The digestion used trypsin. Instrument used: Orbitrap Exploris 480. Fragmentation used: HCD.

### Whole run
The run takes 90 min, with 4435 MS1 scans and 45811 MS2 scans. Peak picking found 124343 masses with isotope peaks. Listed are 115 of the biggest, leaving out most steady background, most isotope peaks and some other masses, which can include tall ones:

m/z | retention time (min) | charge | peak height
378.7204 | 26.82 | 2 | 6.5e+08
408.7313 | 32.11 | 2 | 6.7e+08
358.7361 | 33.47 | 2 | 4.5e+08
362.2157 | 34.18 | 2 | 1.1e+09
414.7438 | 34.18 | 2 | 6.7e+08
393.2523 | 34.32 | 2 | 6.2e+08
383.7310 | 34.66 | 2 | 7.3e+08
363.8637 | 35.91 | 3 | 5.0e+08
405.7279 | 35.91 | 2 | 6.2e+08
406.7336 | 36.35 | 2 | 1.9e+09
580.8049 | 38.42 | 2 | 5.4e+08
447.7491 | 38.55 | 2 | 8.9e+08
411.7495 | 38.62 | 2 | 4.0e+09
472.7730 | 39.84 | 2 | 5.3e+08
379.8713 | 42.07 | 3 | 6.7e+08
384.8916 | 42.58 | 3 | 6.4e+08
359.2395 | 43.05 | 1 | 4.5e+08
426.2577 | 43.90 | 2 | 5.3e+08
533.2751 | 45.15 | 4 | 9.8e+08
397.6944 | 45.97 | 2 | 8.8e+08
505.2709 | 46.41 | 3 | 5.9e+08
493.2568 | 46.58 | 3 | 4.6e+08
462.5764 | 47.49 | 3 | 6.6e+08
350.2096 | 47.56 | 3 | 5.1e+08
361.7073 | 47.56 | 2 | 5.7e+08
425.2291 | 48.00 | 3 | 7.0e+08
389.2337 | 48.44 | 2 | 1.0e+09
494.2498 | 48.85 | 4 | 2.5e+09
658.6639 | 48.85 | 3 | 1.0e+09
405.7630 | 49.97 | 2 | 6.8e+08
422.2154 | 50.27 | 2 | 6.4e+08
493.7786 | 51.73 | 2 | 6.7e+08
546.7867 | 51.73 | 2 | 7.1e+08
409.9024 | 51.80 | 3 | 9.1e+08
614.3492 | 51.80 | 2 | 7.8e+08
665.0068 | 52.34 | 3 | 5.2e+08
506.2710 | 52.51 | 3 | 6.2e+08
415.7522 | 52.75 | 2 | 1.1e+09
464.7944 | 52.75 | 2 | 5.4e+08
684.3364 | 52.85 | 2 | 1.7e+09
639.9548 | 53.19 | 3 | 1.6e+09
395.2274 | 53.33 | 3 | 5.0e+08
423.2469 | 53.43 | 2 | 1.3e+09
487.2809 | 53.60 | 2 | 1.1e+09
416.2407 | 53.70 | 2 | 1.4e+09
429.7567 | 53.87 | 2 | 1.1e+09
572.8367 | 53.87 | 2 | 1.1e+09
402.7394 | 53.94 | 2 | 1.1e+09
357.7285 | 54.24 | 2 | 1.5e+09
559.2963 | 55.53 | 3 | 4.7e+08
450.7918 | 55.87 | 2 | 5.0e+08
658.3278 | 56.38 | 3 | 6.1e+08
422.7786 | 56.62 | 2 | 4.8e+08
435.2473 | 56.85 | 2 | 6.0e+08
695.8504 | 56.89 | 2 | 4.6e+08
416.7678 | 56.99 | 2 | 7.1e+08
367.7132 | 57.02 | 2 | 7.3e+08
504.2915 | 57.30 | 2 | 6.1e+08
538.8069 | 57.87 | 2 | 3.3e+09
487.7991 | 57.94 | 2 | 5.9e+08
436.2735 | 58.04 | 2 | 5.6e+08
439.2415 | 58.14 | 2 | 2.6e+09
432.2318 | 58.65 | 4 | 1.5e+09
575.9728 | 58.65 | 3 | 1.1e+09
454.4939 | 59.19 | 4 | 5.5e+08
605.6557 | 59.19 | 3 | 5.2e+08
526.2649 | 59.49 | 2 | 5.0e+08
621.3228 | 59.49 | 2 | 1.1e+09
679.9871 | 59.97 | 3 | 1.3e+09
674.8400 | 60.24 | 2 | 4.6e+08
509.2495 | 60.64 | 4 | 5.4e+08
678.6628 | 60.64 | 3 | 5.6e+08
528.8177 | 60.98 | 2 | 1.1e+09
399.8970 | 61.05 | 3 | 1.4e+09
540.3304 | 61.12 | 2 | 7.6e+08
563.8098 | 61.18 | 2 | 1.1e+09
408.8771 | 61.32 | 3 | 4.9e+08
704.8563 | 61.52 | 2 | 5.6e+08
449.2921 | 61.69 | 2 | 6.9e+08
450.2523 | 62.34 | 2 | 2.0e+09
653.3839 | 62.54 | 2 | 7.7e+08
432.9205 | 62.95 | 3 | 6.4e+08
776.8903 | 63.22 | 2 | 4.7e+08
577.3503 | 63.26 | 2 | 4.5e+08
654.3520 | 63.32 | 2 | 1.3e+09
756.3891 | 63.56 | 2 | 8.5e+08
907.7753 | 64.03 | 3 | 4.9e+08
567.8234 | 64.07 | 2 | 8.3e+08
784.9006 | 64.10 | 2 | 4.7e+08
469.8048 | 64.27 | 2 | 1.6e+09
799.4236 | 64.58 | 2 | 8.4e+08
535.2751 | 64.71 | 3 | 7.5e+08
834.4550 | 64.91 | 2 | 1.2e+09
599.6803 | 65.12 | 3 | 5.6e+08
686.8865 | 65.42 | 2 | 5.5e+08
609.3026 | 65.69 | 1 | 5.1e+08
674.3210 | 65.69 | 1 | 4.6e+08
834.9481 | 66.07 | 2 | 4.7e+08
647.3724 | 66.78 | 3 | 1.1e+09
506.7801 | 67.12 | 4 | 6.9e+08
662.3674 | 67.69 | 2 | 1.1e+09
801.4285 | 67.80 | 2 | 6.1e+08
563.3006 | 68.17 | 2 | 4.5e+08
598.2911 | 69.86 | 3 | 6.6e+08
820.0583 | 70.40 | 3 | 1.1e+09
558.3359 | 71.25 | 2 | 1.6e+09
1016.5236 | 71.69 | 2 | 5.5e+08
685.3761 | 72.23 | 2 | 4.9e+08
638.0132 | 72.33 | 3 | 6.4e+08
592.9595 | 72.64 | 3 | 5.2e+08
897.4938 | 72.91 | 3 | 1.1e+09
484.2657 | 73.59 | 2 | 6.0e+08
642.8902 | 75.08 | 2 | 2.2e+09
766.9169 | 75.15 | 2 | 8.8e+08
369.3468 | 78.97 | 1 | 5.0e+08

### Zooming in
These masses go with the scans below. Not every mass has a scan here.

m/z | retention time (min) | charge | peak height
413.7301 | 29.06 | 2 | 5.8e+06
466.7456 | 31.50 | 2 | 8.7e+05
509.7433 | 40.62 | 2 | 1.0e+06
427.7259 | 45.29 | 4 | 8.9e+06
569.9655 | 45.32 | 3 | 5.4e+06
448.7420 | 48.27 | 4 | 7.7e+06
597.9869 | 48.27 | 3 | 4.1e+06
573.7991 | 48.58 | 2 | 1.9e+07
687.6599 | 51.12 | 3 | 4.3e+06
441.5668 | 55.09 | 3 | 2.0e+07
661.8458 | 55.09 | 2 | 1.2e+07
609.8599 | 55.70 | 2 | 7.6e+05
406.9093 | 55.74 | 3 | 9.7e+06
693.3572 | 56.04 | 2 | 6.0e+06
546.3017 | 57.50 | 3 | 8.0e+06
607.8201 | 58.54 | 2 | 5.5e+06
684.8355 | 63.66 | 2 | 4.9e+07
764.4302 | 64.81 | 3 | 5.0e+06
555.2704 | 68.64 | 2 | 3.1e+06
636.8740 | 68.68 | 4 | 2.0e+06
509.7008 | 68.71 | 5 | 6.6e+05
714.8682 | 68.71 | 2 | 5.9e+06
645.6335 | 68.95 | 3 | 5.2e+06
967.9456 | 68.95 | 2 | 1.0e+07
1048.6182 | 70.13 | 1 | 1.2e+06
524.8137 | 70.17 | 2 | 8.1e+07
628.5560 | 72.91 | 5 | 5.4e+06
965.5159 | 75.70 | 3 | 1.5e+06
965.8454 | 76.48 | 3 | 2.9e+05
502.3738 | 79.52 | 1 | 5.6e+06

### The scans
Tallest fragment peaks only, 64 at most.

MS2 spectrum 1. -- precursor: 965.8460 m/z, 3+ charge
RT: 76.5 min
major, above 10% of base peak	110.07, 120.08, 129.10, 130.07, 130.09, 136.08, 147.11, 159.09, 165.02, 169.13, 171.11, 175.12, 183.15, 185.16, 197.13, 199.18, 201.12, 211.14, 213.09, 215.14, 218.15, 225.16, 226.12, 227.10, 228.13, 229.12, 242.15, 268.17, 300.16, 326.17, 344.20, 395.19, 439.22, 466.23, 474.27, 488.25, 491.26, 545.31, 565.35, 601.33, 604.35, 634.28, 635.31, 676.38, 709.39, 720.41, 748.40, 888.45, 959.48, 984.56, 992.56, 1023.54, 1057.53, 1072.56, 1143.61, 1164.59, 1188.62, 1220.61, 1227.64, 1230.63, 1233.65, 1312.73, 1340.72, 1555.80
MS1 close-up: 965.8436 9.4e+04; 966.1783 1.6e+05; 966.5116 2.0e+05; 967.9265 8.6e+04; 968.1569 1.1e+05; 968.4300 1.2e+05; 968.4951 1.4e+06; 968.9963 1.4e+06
Best hit: VALPLREEN[Deamidated]GFLPDLSAIADEVAQQAK
How sure: probable
Peak labels: 120.08: imm F; 129.10: y_1-H2O; 130.09: y_1-NH3; 147.11: y_1; 171.11: b_2; 201.12: y_2-NH3; 218.15: y_2; 300.16: internal IAD; 326.17: internal LPD; 474.27: y_4; 545.31: y_5; 888.45: y_8; 959.48: y_9; 1023.54: b_9; 1072.56: y_10; 1143.61: y_11; 1227.64: b_11; 1230.63: y_12; 1312.73: a_12; 1340.72: b_12; 1555.80: y_15

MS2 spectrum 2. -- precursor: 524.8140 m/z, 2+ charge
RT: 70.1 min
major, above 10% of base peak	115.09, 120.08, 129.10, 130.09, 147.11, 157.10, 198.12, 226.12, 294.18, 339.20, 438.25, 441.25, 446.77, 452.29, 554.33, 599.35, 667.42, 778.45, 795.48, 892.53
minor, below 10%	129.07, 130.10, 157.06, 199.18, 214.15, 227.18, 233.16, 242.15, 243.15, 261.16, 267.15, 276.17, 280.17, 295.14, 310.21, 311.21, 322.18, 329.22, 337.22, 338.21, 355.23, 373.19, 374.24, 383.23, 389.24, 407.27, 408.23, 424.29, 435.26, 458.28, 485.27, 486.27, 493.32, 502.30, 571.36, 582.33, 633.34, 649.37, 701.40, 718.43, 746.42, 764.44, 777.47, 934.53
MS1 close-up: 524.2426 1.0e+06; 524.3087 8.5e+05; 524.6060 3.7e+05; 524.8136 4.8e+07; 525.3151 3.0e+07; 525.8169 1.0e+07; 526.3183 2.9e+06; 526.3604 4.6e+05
Best hit: GVPQILFFK
How sure: confident
Peak labels: 120.08: imm F; 129.10: a_2; 130.09: y_1-NH3; 147.11: y_1; 157.10: b_2; 198.12: internal PQ-CO; 199.18: internal IL-CO; 214.15: internal QI-CO; 226.12: internal PQ; 227.18: internal IL; 233.16: internal LF-CO; 242.15: internal QI; 261.16: internal LF; 267.15: internal FF-CO; 276.17: y_2-H2O; 294.18: y_2; 295.14: internal FF; 339.20: internal PQI; 355.23: internal QIL; 374.24: internal ILF; 408.23: internal LFF; 438.25: y_7-NH3(2+); 441.25: y_3; 446.77: y_7(2+); 452.29: internal PQIL; 502.30: internal QILF; 554.33: y_4; 599.35: internal PQILF; 667.42: y_5; 746.42: internal PQILFF; 778.45: y_6-NH3; 795.48: y_6; 892.53: y_7

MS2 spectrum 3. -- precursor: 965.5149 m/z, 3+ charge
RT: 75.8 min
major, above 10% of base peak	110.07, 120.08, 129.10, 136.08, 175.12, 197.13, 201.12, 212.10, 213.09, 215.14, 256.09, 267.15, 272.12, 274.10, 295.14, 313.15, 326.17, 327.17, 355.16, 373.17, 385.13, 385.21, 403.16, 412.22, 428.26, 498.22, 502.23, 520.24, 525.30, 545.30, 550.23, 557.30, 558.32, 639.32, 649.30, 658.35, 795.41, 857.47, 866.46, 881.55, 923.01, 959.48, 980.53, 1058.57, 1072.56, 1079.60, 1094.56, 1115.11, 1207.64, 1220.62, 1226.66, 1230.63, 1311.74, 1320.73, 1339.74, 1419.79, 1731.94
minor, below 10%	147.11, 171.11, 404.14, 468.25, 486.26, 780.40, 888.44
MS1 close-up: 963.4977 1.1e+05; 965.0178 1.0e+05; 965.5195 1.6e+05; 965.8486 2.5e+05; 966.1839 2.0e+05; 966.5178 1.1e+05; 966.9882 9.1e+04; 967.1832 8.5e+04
Compared with scan 1, this peptide measures about 0.99 Da lighter. The peaks in common include scan 1's b_2, y_1, y_5, y_8, y_9, y_10 and y_12. Moved by the same mass: that scan's b_11 to 1226.66, b_12 to 1339.74.
Best hit: VALPLREENGFLPDLSAIADEVAQQAK
How sure: probable
Peak labels: 120.08: imm F; 129.10: y_1-H2O; 147.11: y_1; 171.11: b_2; 201.12: y_2-NH3; 545.30: y_5; 888.44: y_8; 959.48: y_9; 1072.56: y_10; 1226.66: b_11; 1230.63: y_12; 1311.74: a_12; 1339.74: b_12

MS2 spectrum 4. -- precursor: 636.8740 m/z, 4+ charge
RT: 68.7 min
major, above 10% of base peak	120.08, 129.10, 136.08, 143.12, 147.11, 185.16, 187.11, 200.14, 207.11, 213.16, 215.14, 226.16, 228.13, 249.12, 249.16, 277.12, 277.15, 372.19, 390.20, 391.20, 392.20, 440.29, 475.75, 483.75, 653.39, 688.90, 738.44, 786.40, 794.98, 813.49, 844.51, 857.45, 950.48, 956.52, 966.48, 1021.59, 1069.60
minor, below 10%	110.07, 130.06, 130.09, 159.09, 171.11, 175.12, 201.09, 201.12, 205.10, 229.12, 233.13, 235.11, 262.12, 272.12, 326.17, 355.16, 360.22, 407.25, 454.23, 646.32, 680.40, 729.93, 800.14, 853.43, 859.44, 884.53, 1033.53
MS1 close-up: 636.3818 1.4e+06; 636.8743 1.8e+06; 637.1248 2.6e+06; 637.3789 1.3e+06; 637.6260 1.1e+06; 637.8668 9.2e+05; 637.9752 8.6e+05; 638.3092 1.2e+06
Best hit: FGGLKPDAAVIVATVRALKYNGGVK
How sure: probable
Peak labels: 120.08: imm F; 129.10: y_1-H2O; 130.09: y_1-NH3; 136.08: imm Y; 143.12: internal GL-CO; 147.11: y_1; 171.11: internal GL; 185.16: internal VI-CO; 201.12: internal TV; 205.10: b_2; 213.16: internal VI; 226.16: internal KP; 228.13: internal GGL; 262.12: b_3; 355.16: internal PDAA; 360.22: y_4; 454.23: internal PDAAV; 653.39: y_12(2+); 680.40: y_13-NH3(2+); 688.90: y_13(2+); 729.93: y_14-NH3(2+); 738.44: y_14(2+); 794.98: y_15(2+); 844.51: y_16(2+); 857.45: b_9; 956.52: b_10; 1021.59: y_20(2+); 1069.60: b_11

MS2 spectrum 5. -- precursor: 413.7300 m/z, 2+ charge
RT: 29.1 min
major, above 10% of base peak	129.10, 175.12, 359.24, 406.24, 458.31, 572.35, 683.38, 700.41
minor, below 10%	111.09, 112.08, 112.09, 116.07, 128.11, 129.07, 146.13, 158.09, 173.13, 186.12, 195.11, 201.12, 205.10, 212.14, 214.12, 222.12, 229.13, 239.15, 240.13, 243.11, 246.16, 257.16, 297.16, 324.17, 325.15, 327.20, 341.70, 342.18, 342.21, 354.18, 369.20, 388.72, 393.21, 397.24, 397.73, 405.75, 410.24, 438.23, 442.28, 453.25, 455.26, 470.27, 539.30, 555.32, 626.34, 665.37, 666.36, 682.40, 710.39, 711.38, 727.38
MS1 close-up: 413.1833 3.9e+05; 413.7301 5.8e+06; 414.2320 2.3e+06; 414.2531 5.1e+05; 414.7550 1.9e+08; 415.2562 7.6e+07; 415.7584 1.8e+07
Best hit: VTSGLGHR
How sure: likely
Peak labels: 112.09: imm R-NH3; 158.09: y_1-NH3; 173.13: a_2; 175.12: y_1; 201.12: b_2; 369.20: y_3; 539.30: y_5; 626.34: y_6; 727.38: y_7

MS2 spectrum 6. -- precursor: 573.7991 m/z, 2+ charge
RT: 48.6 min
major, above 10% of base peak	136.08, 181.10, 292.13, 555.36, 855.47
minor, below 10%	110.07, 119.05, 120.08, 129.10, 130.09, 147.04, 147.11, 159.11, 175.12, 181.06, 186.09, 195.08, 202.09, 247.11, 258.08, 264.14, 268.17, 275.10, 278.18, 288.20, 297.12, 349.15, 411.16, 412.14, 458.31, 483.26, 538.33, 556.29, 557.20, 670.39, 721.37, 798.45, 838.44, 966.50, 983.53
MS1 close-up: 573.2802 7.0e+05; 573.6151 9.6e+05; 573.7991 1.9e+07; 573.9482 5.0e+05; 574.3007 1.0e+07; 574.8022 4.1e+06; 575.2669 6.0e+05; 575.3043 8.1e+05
Best hit: YQGQDPGLLR
How sure: confident
Peak labels: 136.08: imm Y; 175.12: y_1; 186.09: internal QG; 264.14: a_2; 268.17: internal PGL; 275.10: b_2-NH3; 278.18: y_5(2+); 288.20: y_2; 292.13: b_2; 349.15: b_3; 458.31: y_4; 483.26: y_9-H2O(2+); 538.33: y_5-NH3; 555.36: y_5; 670.39: y_6; 798.45: y_7; 838.44: y_8-NH3; 855.47: y_8; 966.50: y_9-NH3; 983.53: y_9

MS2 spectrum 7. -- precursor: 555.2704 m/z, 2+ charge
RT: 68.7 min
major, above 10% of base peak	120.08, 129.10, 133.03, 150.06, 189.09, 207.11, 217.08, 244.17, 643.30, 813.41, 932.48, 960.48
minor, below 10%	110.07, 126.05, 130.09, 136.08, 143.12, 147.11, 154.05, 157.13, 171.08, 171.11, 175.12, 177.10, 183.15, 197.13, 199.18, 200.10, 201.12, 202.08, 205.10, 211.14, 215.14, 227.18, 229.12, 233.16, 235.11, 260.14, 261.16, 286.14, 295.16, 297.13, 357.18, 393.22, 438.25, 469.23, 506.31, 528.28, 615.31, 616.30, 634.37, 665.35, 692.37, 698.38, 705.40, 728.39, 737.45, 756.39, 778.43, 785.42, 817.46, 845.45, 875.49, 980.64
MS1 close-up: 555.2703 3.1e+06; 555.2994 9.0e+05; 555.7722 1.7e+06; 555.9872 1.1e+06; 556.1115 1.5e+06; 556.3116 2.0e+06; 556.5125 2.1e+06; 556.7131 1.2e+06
Best hit: DIREELGFM
How sure: confident
Peak labels: 120.08: imm F; 150.06: y_1; 201.12: a_2; 229.12: b_2; 297.13: y_2; 528.28: internal IREE; 615.31: a_5; 643.30: b_5; 728.39: a_6; 756.39: b_6; 785.42: a_7; 813.41: b_7; 932.48: a_8; 960.48: b_8

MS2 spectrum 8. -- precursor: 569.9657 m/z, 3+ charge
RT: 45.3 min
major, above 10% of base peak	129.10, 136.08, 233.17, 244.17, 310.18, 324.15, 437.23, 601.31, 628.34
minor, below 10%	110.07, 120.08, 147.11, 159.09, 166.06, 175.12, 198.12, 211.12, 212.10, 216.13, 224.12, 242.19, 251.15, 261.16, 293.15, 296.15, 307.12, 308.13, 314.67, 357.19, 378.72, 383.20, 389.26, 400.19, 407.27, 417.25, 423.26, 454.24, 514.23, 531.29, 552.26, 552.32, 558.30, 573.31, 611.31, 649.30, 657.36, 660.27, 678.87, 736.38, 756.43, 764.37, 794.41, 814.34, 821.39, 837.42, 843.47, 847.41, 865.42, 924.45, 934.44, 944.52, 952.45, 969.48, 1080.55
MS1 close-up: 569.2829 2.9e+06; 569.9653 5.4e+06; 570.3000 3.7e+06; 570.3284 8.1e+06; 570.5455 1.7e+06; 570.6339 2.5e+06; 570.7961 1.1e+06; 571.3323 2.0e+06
Best hit: AREPFYTSKPNLER
How sure: confident
Peak labels: 120.08: imm F; 136.08: imm Y; 175.12: y_1; 211.12: b_2-NH3; 314.67: y_5(2+); 357.19: b_3; 378.72: y_6(2+); 383.20: internal REP; 417.25: y_3; 454.24: b_4; 531.29: y_4; 573.31: a_5; 601.31: b_5; 611.31: y_5-NH3; 628.34: y_5; 736.38: a_6; 756.43: y_6; 764.37: b_6; 837.42: a_7; 843.47: y_7; 847.41: b_7-H2O; 865.42: b_7; 924.45: a_8; 934.44: b_8-H2O; 944.52: y_8; 952.45: b_8; 1080.55: b_9

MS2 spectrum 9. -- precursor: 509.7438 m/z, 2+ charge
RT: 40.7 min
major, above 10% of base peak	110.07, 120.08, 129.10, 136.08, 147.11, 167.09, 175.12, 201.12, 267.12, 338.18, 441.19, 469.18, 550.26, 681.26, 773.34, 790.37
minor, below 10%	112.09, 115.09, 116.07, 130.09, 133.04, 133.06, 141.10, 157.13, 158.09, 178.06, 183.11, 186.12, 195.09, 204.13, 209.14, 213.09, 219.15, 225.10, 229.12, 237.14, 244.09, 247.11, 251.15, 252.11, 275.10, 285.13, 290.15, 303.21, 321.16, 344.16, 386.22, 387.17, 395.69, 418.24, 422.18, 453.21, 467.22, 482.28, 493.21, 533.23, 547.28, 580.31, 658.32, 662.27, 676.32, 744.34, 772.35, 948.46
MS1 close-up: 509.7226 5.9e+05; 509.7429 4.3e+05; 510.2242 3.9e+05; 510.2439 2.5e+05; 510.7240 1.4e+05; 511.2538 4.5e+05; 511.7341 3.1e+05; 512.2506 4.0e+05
Best hit: DINEEDRK
How sure: confident
Peak labels: 112.09: imm R-NH3; 129.10: y_1-H2O; 130.09: y_1-NH3; 147.11: y_1; 201.12: a_2; 229.12: b_2; 303.21: y_2; 387.17: y_6-NH3(2+); 395.69: y_6(2+); 418.24: y_3; 547.28: y_4; 658.32: y_5-H2O; 676.32: y_5; 772.35: y_6-H2O; 773.34: y_6-NH3; 790.37: y_6

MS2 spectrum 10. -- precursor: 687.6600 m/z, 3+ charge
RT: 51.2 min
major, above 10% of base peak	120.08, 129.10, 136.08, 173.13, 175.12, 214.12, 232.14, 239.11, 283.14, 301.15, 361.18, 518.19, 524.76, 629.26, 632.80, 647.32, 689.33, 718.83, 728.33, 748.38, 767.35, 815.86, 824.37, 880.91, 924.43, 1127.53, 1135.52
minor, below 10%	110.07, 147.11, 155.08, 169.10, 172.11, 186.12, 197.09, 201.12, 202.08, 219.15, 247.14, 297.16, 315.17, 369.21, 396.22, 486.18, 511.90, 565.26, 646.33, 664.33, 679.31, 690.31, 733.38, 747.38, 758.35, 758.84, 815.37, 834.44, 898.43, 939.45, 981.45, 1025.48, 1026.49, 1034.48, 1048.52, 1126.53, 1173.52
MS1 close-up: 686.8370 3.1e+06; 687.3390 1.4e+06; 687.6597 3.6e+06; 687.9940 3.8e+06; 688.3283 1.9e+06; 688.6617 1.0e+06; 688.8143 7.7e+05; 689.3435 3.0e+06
Best hit: VNSINPGDTDTAMLRDEGR
How sure: confident
Peak labels: 155.08: internal PG; 173.13: internal SI-CO; 175.12: y_1; 186.12: a_2; 197.09: b_2-NH3; 201.12: internal SI; 202.08: internal NS; 214.12: b_2; 232.14: y_2; 283.14: b_3-H2O; 297.16: internal NSI-H2O; 301.15: b_3; 315.17: internal NSI; 361.18: y_3; 396.22: b_4-H2O; 486.18: internal PGDTD; 524.76: y_9(2+); 632.80: y_11(2+); 690.31: y_12(2+); 718.83: y_13(2+); 758.35: y_14-H2O(2+); 758.84: y_14-NH3(2+); 767.35: y_14(2+); 815.37: y_15-H2O(2+); 815.86: y_15-NH3(2+); 824.37: y_15(2+); 880.91: y_16(2+); 898.43: b_9; 924.43: y_17(2+); 981.45: y_18(2+); 1048.52: y_9

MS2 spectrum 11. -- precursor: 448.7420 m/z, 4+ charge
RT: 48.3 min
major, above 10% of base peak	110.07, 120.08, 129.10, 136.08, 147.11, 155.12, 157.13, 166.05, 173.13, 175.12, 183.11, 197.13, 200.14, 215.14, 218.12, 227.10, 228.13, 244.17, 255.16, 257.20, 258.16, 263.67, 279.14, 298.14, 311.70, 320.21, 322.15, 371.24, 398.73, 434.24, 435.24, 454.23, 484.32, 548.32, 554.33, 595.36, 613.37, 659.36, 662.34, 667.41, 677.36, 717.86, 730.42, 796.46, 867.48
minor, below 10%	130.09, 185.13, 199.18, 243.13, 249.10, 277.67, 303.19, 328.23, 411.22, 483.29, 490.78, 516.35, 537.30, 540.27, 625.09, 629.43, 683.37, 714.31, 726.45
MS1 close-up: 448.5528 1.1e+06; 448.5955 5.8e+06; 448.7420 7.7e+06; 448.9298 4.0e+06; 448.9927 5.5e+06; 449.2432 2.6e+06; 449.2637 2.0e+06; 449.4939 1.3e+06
Best hit: NLLQNNDIHAEINRK
How sure: probable
Peak labels: 110.07: imm H; 129.10: y_1-H2O; 130.09: y_1-NH3; 147.11: y_1; 200.14: a_2; 228.13: b_2; 434.24: y_7(2+); 490.78: y_8(2+); 662.34: y_11(2+); 717.86: y_12-NH3(2+); 730.42: y_6; 867.48: y_7

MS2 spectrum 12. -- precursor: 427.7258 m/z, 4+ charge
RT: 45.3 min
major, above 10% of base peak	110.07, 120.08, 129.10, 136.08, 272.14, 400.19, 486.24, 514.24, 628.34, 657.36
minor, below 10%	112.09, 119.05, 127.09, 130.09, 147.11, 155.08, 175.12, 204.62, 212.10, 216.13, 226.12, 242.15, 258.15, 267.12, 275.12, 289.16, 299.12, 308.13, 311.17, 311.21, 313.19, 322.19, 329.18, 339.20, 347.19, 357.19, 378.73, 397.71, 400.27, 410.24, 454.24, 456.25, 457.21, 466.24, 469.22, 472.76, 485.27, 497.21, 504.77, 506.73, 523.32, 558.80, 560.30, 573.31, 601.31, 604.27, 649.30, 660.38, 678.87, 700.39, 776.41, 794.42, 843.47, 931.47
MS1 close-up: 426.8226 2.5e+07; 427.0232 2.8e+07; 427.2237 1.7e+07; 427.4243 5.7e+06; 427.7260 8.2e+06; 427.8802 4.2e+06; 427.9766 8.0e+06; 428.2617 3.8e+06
The same neutral mass as scan 8, in a different charge state and at about the same time. Shared peaks include that scan's b_3, b_4, b_5, y_1, y_5 and y_7.
Best hit: AREPFYTSKPNLER
How sure: confident
Peak labels: 112.09: imm R-NH3; 120.08: imm F; 136.08: imm Y; 175.12: y_1; 313.19: internal SKP; 357.19: b_3; 454.24: b_4; 472.76: y_8(2+); 573.31: a_5; 601.31: b_5; 628.34: y_5; 843.47: y_7
Likely co-fragmented peptide: RDQNYPGAIAIHHPNVAEK (5+, m/z 426.82): 147.11: y_1; 272.14: b_2; 347.19: y_3; 400.19: b_3; 514.24: b_4; 560.30: y_5; 657.36: y_6; 794.42: y_7; 931.47: y_8

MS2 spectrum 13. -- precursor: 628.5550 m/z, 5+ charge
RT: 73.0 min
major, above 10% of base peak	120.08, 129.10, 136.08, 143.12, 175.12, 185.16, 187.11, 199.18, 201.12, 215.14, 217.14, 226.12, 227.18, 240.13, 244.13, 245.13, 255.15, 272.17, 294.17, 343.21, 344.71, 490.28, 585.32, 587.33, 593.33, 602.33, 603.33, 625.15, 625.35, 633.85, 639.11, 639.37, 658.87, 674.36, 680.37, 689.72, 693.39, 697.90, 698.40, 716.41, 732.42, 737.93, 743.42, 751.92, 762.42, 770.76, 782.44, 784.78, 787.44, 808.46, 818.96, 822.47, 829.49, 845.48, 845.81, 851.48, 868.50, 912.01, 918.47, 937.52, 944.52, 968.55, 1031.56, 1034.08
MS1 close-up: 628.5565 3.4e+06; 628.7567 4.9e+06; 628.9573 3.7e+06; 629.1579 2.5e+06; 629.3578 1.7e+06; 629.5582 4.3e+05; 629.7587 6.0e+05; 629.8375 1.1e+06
Best hit: EGRLFILDKMLSVIEKPRPELSPFAPR
How sure: confident
Peak labels: 120.08: imm F; 175.12: y_1; 187.11: internal SV; 199.18: internal IL-CO; 201.12: internal LS; 217.14: internal ML-CO; 227.18: internal IL; 244.13: internal DK; 245.13: internal ML; 255.15: y_2-NH3; 272.17: y_2; 294.17: y_5(2+); 343.21: y_3; 490.28: y_4; 587.33: y_5; 593.33: b_10-H2O(2+); 602.33: b_10(2+); 603.33: b_5; 625.15: precursor-NH3(5+); 625.35: precursor-NH3(5+) isotope; 633.85: y_11(2+); 658.87: b_11(2+); 674.36: y_6; 680.37: internal PRPELS; 689.72: y_18(3+); 693.39: b_12-H2O(2+); 697.90: y_12(2+); 698.40: b_6-H2O; 716.41: b_6; 732.42: y_19(3+); 751.92: b_13(2+); 762.42: y_13(2+); 770.76: y_20(3+); 784.78: b_20(3+); 808.46: b_14(2+); 818.96: y_14(2+); 822.47: b_21(3+); 829.49: b_7; 851.48: b_22(3+); 868.50: y_15(2+); 912.01: y_16(2+); 944.52: b_8; 968.55: y_17(2+); 1034.08: y_18(2+)

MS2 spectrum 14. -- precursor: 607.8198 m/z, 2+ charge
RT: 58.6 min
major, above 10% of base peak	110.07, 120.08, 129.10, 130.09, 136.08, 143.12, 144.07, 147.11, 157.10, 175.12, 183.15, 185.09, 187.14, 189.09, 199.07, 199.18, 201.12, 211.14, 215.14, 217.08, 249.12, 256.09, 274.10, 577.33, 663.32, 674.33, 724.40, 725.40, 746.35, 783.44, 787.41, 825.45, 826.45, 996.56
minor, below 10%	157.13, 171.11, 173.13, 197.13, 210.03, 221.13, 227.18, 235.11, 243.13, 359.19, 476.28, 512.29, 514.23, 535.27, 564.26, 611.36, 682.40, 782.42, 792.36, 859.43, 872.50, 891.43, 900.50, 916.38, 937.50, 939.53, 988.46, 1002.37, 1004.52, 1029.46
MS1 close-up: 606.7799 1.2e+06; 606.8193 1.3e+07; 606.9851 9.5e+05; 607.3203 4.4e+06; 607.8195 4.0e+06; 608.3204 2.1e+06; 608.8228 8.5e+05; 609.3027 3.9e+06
Best hit: ILELSYDYAK
How sure: likely
Peak labels: 129.10: y_1-H2O; 130.09: y_1-NH3; 136.08: imm Y; 147.11: y_1; 199.18: a_2; 201.12: y_2-NH3; 227.18: b_2; 746.35: y_6; 859.43: y_7; 988.46: y_8

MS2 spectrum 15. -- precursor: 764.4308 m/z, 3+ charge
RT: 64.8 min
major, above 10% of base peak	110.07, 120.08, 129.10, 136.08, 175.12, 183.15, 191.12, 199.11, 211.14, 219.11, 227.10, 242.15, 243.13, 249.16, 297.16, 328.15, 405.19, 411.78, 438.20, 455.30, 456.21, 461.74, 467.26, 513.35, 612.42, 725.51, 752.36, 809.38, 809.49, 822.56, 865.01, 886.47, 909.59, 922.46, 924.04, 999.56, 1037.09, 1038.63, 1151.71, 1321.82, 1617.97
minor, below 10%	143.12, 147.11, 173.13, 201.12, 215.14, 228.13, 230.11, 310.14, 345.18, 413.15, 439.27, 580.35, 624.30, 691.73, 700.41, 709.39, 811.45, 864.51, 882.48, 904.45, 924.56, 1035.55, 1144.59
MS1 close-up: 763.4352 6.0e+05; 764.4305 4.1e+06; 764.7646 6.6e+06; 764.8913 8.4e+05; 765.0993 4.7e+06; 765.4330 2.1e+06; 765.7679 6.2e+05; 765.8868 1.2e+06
Best hit: AFPETQPAQGLIESPIVPIKR
How sure: confident
Peak labels: 120.08: imm F; 175.12: y_1; 183.15: internal PI-CO; 191.12: a_2; 199.11: internal PE-CO; 211.14: internal PI; 215.14: internal IE-CO; 219.11: b_2; 227.10: internal PE; 230.11: internal TQ; 243.13: internal IE; 297.16: internal QPA; 310.14: internal PET-H2O; 328.15: internal PET; 411.78: y_7(2+); 455.30: y_8(2+); 456.21: internal PETQ; 467.26: internal PAQGL; 513.35: y_4; 580.35: internal PAQGLI; 612.42: y_5; 624.30: internal PETQPA; 691.73: y_19(3+); 725.51: y_6; 809.49: y_15(2+); 822.56: y_7; 864.51: y_16-H2O(2+); 865.01: y_16-NH3(2+); 909.59: y_8; 924.04: y_17(2+); 1037.09: y_19(2+); 1038.63: y_9; 1151.71: y_10; 1321.82: y_12; 1617.97: y_15

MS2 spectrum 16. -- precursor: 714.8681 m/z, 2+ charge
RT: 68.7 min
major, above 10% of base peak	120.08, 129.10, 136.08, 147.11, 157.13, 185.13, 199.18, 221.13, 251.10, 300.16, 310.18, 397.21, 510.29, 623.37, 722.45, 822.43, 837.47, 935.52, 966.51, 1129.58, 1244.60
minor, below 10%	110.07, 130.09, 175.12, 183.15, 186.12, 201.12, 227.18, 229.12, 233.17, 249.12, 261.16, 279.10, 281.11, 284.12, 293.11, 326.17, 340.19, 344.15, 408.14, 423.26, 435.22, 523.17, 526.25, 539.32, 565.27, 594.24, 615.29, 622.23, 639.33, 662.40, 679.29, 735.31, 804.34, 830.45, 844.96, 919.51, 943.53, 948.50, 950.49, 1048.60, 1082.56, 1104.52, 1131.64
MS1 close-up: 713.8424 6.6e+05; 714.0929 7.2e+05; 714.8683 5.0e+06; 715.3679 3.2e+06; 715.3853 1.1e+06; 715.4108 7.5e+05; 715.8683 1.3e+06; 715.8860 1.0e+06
Best hit: ALDYEDVLSIYK
How sure: confident
Peak labels: 129.10: y_1-H2O; 130.09: y_1-NH3; 136.08: imm Y; 147.11: y_1; 157.13: a_2; 185.13: b_2; 201.12: internal LS; 229.12: internal LD; 251.10: internal DY-CO; 279.10: internal DY; 293.11: internal YE; 300.16: b_3; 310.18: y_2; 344.15: internal EDV; 408.14: internal DYE; 423.26: y_3; 510.29: y_4; 523.17: internal DYED; 623.37: y_5; 722.45: y_6; 837.47: y_7; 948.50: y_8-H2O; 966.51: y_8; 1129.58: y_9; 1244.60: y_10

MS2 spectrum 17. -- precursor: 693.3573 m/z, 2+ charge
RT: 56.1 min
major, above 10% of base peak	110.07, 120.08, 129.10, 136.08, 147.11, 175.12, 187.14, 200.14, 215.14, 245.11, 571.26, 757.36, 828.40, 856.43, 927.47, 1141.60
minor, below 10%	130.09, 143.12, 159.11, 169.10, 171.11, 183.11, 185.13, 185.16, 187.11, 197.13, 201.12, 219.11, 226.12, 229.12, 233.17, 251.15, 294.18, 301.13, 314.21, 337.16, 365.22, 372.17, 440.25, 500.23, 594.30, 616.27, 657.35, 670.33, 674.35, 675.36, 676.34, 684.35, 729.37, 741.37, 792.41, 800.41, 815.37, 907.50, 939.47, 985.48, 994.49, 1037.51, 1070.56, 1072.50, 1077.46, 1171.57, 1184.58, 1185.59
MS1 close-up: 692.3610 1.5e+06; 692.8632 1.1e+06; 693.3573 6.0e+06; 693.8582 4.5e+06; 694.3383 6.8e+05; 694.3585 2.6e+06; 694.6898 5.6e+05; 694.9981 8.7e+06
Best hit: TIVSGIAQHYAPE
How sure: confident
Peak labels: 110.07: imm H; 136.08: imm Y; 143.12: internal GI-CO; 159.11: internal VS-CO; 169.10: internal AP; 171.11: internal GI; 185.13: internal IA; 187.11: internal VS; 187.14: a_2; 197.13: b_2-H2O; 215.14: b_2; 245.11: y_2; 301.13: internal HY; 314.21: b_3; 337.16: internal AQH; 372.17: internal HYA; 440.25: b_5-H2O; 500.23: internal AQHY; 616.27: y_5; 684.35: precursor-H2O(2+); 815.37: y_7; 907.50: b_9; 985.48: y_9; 1070.56: b_10; 1072.50: y_10; 1141.60: b_11; 1171.57: y_11

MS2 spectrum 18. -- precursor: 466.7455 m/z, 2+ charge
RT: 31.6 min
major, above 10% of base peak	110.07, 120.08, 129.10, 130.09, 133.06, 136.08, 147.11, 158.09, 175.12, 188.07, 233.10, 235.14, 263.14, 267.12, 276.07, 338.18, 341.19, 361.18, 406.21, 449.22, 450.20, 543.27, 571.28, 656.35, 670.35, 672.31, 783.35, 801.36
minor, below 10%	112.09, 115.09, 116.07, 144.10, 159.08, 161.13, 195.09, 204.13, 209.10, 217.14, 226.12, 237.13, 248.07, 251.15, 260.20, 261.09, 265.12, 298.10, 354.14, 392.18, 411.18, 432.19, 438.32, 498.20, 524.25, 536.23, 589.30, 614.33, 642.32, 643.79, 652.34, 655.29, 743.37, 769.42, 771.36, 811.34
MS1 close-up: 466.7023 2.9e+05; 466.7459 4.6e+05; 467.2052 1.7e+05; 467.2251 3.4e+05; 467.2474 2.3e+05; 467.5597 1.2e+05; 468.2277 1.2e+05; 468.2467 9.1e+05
Best hit: YVVTEHGK
How sure: confident
Peak labels: 110.07: imm H; 129.10: y_1-H2O; 130.09: y_1-NH3; 136.08: imm Y; 147.11: y_1; 204.13: y_2; 235.14: a_2; 263.14: b_2; 341.19: y_3; 571.28: y_5; 652.34: y_6-H2O; 670.35: y_6; 769.42: y_7

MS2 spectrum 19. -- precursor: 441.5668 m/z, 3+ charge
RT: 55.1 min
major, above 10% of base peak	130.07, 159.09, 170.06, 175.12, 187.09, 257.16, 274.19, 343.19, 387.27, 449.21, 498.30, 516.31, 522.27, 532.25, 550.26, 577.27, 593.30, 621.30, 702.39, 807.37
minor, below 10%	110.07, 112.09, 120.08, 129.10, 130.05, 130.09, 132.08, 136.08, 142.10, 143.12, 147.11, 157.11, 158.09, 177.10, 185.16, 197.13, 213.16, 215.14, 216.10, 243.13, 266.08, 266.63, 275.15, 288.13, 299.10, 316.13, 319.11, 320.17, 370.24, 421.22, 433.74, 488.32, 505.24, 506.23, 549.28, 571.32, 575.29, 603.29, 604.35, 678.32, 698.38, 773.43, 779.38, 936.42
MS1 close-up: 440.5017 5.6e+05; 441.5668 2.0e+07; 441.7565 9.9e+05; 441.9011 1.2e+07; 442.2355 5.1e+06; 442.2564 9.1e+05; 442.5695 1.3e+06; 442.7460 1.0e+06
Best hit: RYETAWEIVR
How sure: confident
Peak labels: 112.09: imm R-NH3; 136.08: imm Y; 157.11: y_1-H2O; 158.09: y_1-NH3; 159.09: imm W; 175.12: y_1; 185.16: internal IV-CO; 213.16: internal IV; 215.14: internal EI-CO; 216.10: b_3-H2O(2+); 243.13: internal EI; 257.16: y_2-NH3; 266.63: b_4-H2O(2+); 274.19: y_2; 288.13: internal WE-CO; 316.13: internal WE; 320.17: b_2; 343.19: y_5-NH3(2+); 370.24: y_3-NH3; 387.27: y_3; 421.22: a_3; 449.21: b_3; 498.30: y_4-H2O; 516.31: y_4; 522.27: a_4; 532.25: b_4-H2O; 550.26: b_4; 593.30: a_5; 603.29: b_5-H2O; 621.30: b_5; 702.39: y_5; 773.43: y_6; 779.38: a_6; 807.37: b_6; 936.42: b_7

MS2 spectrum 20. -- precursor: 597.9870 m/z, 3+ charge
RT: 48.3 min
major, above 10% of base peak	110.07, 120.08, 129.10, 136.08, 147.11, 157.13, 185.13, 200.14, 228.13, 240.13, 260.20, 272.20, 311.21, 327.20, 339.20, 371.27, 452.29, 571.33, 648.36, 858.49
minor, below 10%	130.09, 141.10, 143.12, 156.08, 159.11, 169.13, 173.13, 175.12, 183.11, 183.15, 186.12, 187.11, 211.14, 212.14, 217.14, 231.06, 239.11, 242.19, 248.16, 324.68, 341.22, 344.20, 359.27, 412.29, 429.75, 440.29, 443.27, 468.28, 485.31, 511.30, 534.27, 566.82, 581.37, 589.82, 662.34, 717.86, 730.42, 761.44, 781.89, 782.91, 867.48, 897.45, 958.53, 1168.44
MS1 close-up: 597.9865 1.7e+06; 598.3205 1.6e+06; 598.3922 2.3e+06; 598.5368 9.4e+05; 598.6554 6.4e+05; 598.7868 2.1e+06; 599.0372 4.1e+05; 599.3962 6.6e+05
Same neutral mass as scan 11, at another charge and at about the same time. The peaks in common include scan 11's b_2, y_1, y_6, y_7 and y_11(2+).
Best hit: NLLQNNDIHAEINRK
How sure: probable
Peak labels: 110.07: imm H; 129.10: y_1-H2O; 130.09: y_1-NH3; 147.11: y_1; 200.14: a_2; 228.13: b_2; 341.22: b_3; 662.34: y_11(2+); 717.86: y_12-NH3(2+); 730.42: y_6; 782.91: y_13(2+); 867.48: y_7

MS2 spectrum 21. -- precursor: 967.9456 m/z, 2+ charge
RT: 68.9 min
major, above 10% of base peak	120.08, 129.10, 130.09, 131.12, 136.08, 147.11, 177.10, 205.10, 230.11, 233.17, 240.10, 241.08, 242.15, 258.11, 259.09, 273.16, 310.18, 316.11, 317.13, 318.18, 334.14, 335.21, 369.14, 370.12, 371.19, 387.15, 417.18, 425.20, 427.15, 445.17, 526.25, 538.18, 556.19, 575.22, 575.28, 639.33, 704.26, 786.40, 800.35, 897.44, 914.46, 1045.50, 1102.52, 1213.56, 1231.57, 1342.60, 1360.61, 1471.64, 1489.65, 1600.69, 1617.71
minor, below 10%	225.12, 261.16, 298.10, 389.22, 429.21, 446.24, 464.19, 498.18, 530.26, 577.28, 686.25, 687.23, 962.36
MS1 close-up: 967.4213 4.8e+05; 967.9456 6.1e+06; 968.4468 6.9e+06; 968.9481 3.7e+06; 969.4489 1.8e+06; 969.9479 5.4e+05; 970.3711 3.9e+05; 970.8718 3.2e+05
Best hit: GFIQEEEGMQFLTDYK
How sure: confident
Peak labels: 120.08: imm F; 129.10: y_1-H2O; 130.09: y_1-NH3; 136.08: imm Y; 147.11: y_1; 177.10: a_2; 205.10: b_2; 230.11: internal QE-CO; 233.17: internal FI-CO; 240.10: internal QE-H2O; 241.08: internal EE-H2O; 242.15: internal IQ; 258.11: internal QE; 259.09: internal EE; 261.16: internal FI; 298.10: internal EEG-H2O; 310.18: y_2; 316.11: internal EEG; 317.13: internal GMQ; 318.18: b_3; 369.14: internal QEE-H2O; 371.19: internal IQE; 387.15: internal QEE; 389.22: internal FIQ; 425.20: y_3; 429.21: b_4-NH3; 446.24: b_4; 464.19: internal GMQF; 526.25: y_4; 575.28: b_5; 639.33: y_5; 786.40: y_6; 800.35: y_13-H2O(2+); 897.44: y_7-NH3; 914.46: y_7; 1045.50: y_8; 1102.52: y_9; 1213.56: y_10-H2O; 1231.57: y_10; 1342.60: y_11-H2O; 1360.61: y_11; 1471.64: y_12-H2O; 1489.65: y_12; 1600.69: y_13-NH3; 1617.71: y_13

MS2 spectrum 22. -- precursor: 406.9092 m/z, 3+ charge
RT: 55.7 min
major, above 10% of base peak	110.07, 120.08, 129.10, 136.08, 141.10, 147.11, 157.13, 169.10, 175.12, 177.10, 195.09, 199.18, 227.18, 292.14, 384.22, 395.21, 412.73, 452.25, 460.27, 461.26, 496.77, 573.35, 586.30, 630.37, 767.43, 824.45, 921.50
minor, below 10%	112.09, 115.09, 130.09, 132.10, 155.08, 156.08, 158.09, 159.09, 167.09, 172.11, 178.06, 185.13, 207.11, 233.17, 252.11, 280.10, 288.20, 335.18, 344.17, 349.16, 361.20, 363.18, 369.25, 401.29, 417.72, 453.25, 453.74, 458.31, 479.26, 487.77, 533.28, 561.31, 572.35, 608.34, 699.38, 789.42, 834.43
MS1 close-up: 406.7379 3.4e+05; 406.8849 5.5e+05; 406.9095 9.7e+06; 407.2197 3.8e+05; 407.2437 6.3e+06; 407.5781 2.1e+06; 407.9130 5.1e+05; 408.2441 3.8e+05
Best hit: IIAPGHGIVWR
How sure: confident
Peak labels: 110.07: imm H; 112.09: imm R-NH3; 141.10: internal AP-CO; 155.08: internal PG; 157.13: internal IA-CO; 158.09: y_1-NH3; 159.09: imm W; 167.09: internal GH-CO; 169.10: internal AP; 175.12: y_1; 185.13: internal IA; 195.09: internal GH; 199.18: a_2; 227.18: b_2; 252.11: internal GHG; 292.14: internal PGH; 344.17: y_2-NH3; 349.16: internal PGHG; 361.20: y_2; 363.18: internal APGH; 384.22: y_6(2+); 412.73: y_7(2+); 460.27: y_3; 461.26: y_8(2+); 496.77: y_9(2+); 561.31: internal PGHGIV; 573.35: y_4; 630.37: y_5; 767.43: y_6; 824.45: y_7; 921.50: y_8

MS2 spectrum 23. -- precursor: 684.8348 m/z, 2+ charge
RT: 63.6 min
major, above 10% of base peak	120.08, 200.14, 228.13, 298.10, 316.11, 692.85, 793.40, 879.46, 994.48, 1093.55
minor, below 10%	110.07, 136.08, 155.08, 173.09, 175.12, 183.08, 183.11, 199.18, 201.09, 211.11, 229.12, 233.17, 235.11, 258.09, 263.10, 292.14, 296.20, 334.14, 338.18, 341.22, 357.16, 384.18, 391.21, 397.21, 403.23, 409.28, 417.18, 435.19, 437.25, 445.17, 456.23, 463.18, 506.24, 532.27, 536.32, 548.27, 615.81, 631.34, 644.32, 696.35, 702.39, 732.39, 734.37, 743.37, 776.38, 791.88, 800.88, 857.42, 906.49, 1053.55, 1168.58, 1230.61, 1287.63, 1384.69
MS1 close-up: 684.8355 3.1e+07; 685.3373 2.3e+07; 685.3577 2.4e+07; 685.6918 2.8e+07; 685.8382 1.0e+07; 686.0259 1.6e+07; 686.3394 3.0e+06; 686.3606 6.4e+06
Best hit: EADFIPC[Carbamidomethyl]VVYR
How sure: confident
Peak labels: 120.08: imm F; 136.08: imm Y; 173.09: a_2; 175.12: y_1; 183.08: b_2-H2O; 201.09: b_2; 235.11: internal DF-CO; 258.09: internal PC[Carbamidomethyl]; 263.10: internal DF; 298.10: b_3-H2O; 316.11: b_3; 334.14: internal ADF; 338.18: y_2; 357.16: internal PC[Carbamidomethyl]V; 397.21: y_6(2+); 435.19: a_4; 437.25: y_3; 445.17: b_4-H2O; 456.23: internal PC[Carbamidomethyl]VV; 463.18: b_4; 536.32: y_4; 696.35: y_5; 776.38: y_6-NH3; 793.40: y_6; 906.49: y_7; 1053.55: y_8; 1168.58: y_9
Likely co-fragmented peptide: INIIDTPGHVDFTVEVER (3+, m/z 685.36): 228.13: b_2; 341.22: b_3; 403.23: y_3; 532.27: y_4; 631.34: y_5; 732.39: y_6; 879.46: y_7; 994.48: y_8; 1093.55: y_9; 1230.61: y_10; 1287.63: y_11; 1384.69: y_12

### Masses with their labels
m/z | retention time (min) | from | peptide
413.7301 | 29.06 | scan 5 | VTSGLGHR (uncertain)
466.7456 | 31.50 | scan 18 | YVVTEHGK
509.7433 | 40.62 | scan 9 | DINEEDRK
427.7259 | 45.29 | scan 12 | AREPFYTSKPNLER
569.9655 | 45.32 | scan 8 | AREPFYTSKPNLER
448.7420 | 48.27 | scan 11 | NLLQNNDIHAEINRK
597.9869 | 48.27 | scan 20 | NLLQNNDIHAEINRK
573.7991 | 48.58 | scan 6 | YQGQDPGLLR
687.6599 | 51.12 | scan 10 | VNSINPGDTDTAMLRDEGR
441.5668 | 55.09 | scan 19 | RYETAWEIVR
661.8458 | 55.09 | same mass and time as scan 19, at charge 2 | RYETAWEIVR
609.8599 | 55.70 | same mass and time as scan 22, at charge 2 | IIAPGHGIVWR
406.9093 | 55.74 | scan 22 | IIAPGHGIVWR
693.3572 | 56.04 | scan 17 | TIVSGIAQHYAPE
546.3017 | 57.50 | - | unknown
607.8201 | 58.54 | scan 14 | ILELSYDYAK (uncertain)
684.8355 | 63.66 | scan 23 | EADFIPC[Carbamidomethyl]VVYR
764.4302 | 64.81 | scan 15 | AFPETQPAQGLIESPIVPIKR
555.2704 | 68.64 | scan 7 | DIREELGFM
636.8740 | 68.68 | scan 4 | FGGLKPDAAVIVATVRALKYNGGVK
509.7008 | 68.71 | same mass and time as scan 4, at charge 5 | FGGLKPDAAVIVATVRALKYNGGVK
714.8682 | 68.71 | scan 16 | ALDYEDVLSIYK
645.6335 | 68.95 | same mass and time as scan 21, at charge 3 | GFIQEEEGMQFLTDYK
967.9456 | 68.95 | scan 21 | GFIQEEEGMQFLTDYK
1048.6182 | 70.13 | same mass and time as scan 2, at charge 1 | GVPQILFFK
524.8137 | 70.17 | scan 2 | GVPQILFFK
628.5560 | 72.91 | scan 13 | EGRLFILDKMLSVIEKPRPELSPFAPR
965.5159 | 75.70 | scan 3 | VALPLREENGFLPDLSAIADEVAQQAK
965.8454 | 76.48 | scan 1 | VALPLREEN[Deamidated]GFLPDLSAIADEVAQQAK
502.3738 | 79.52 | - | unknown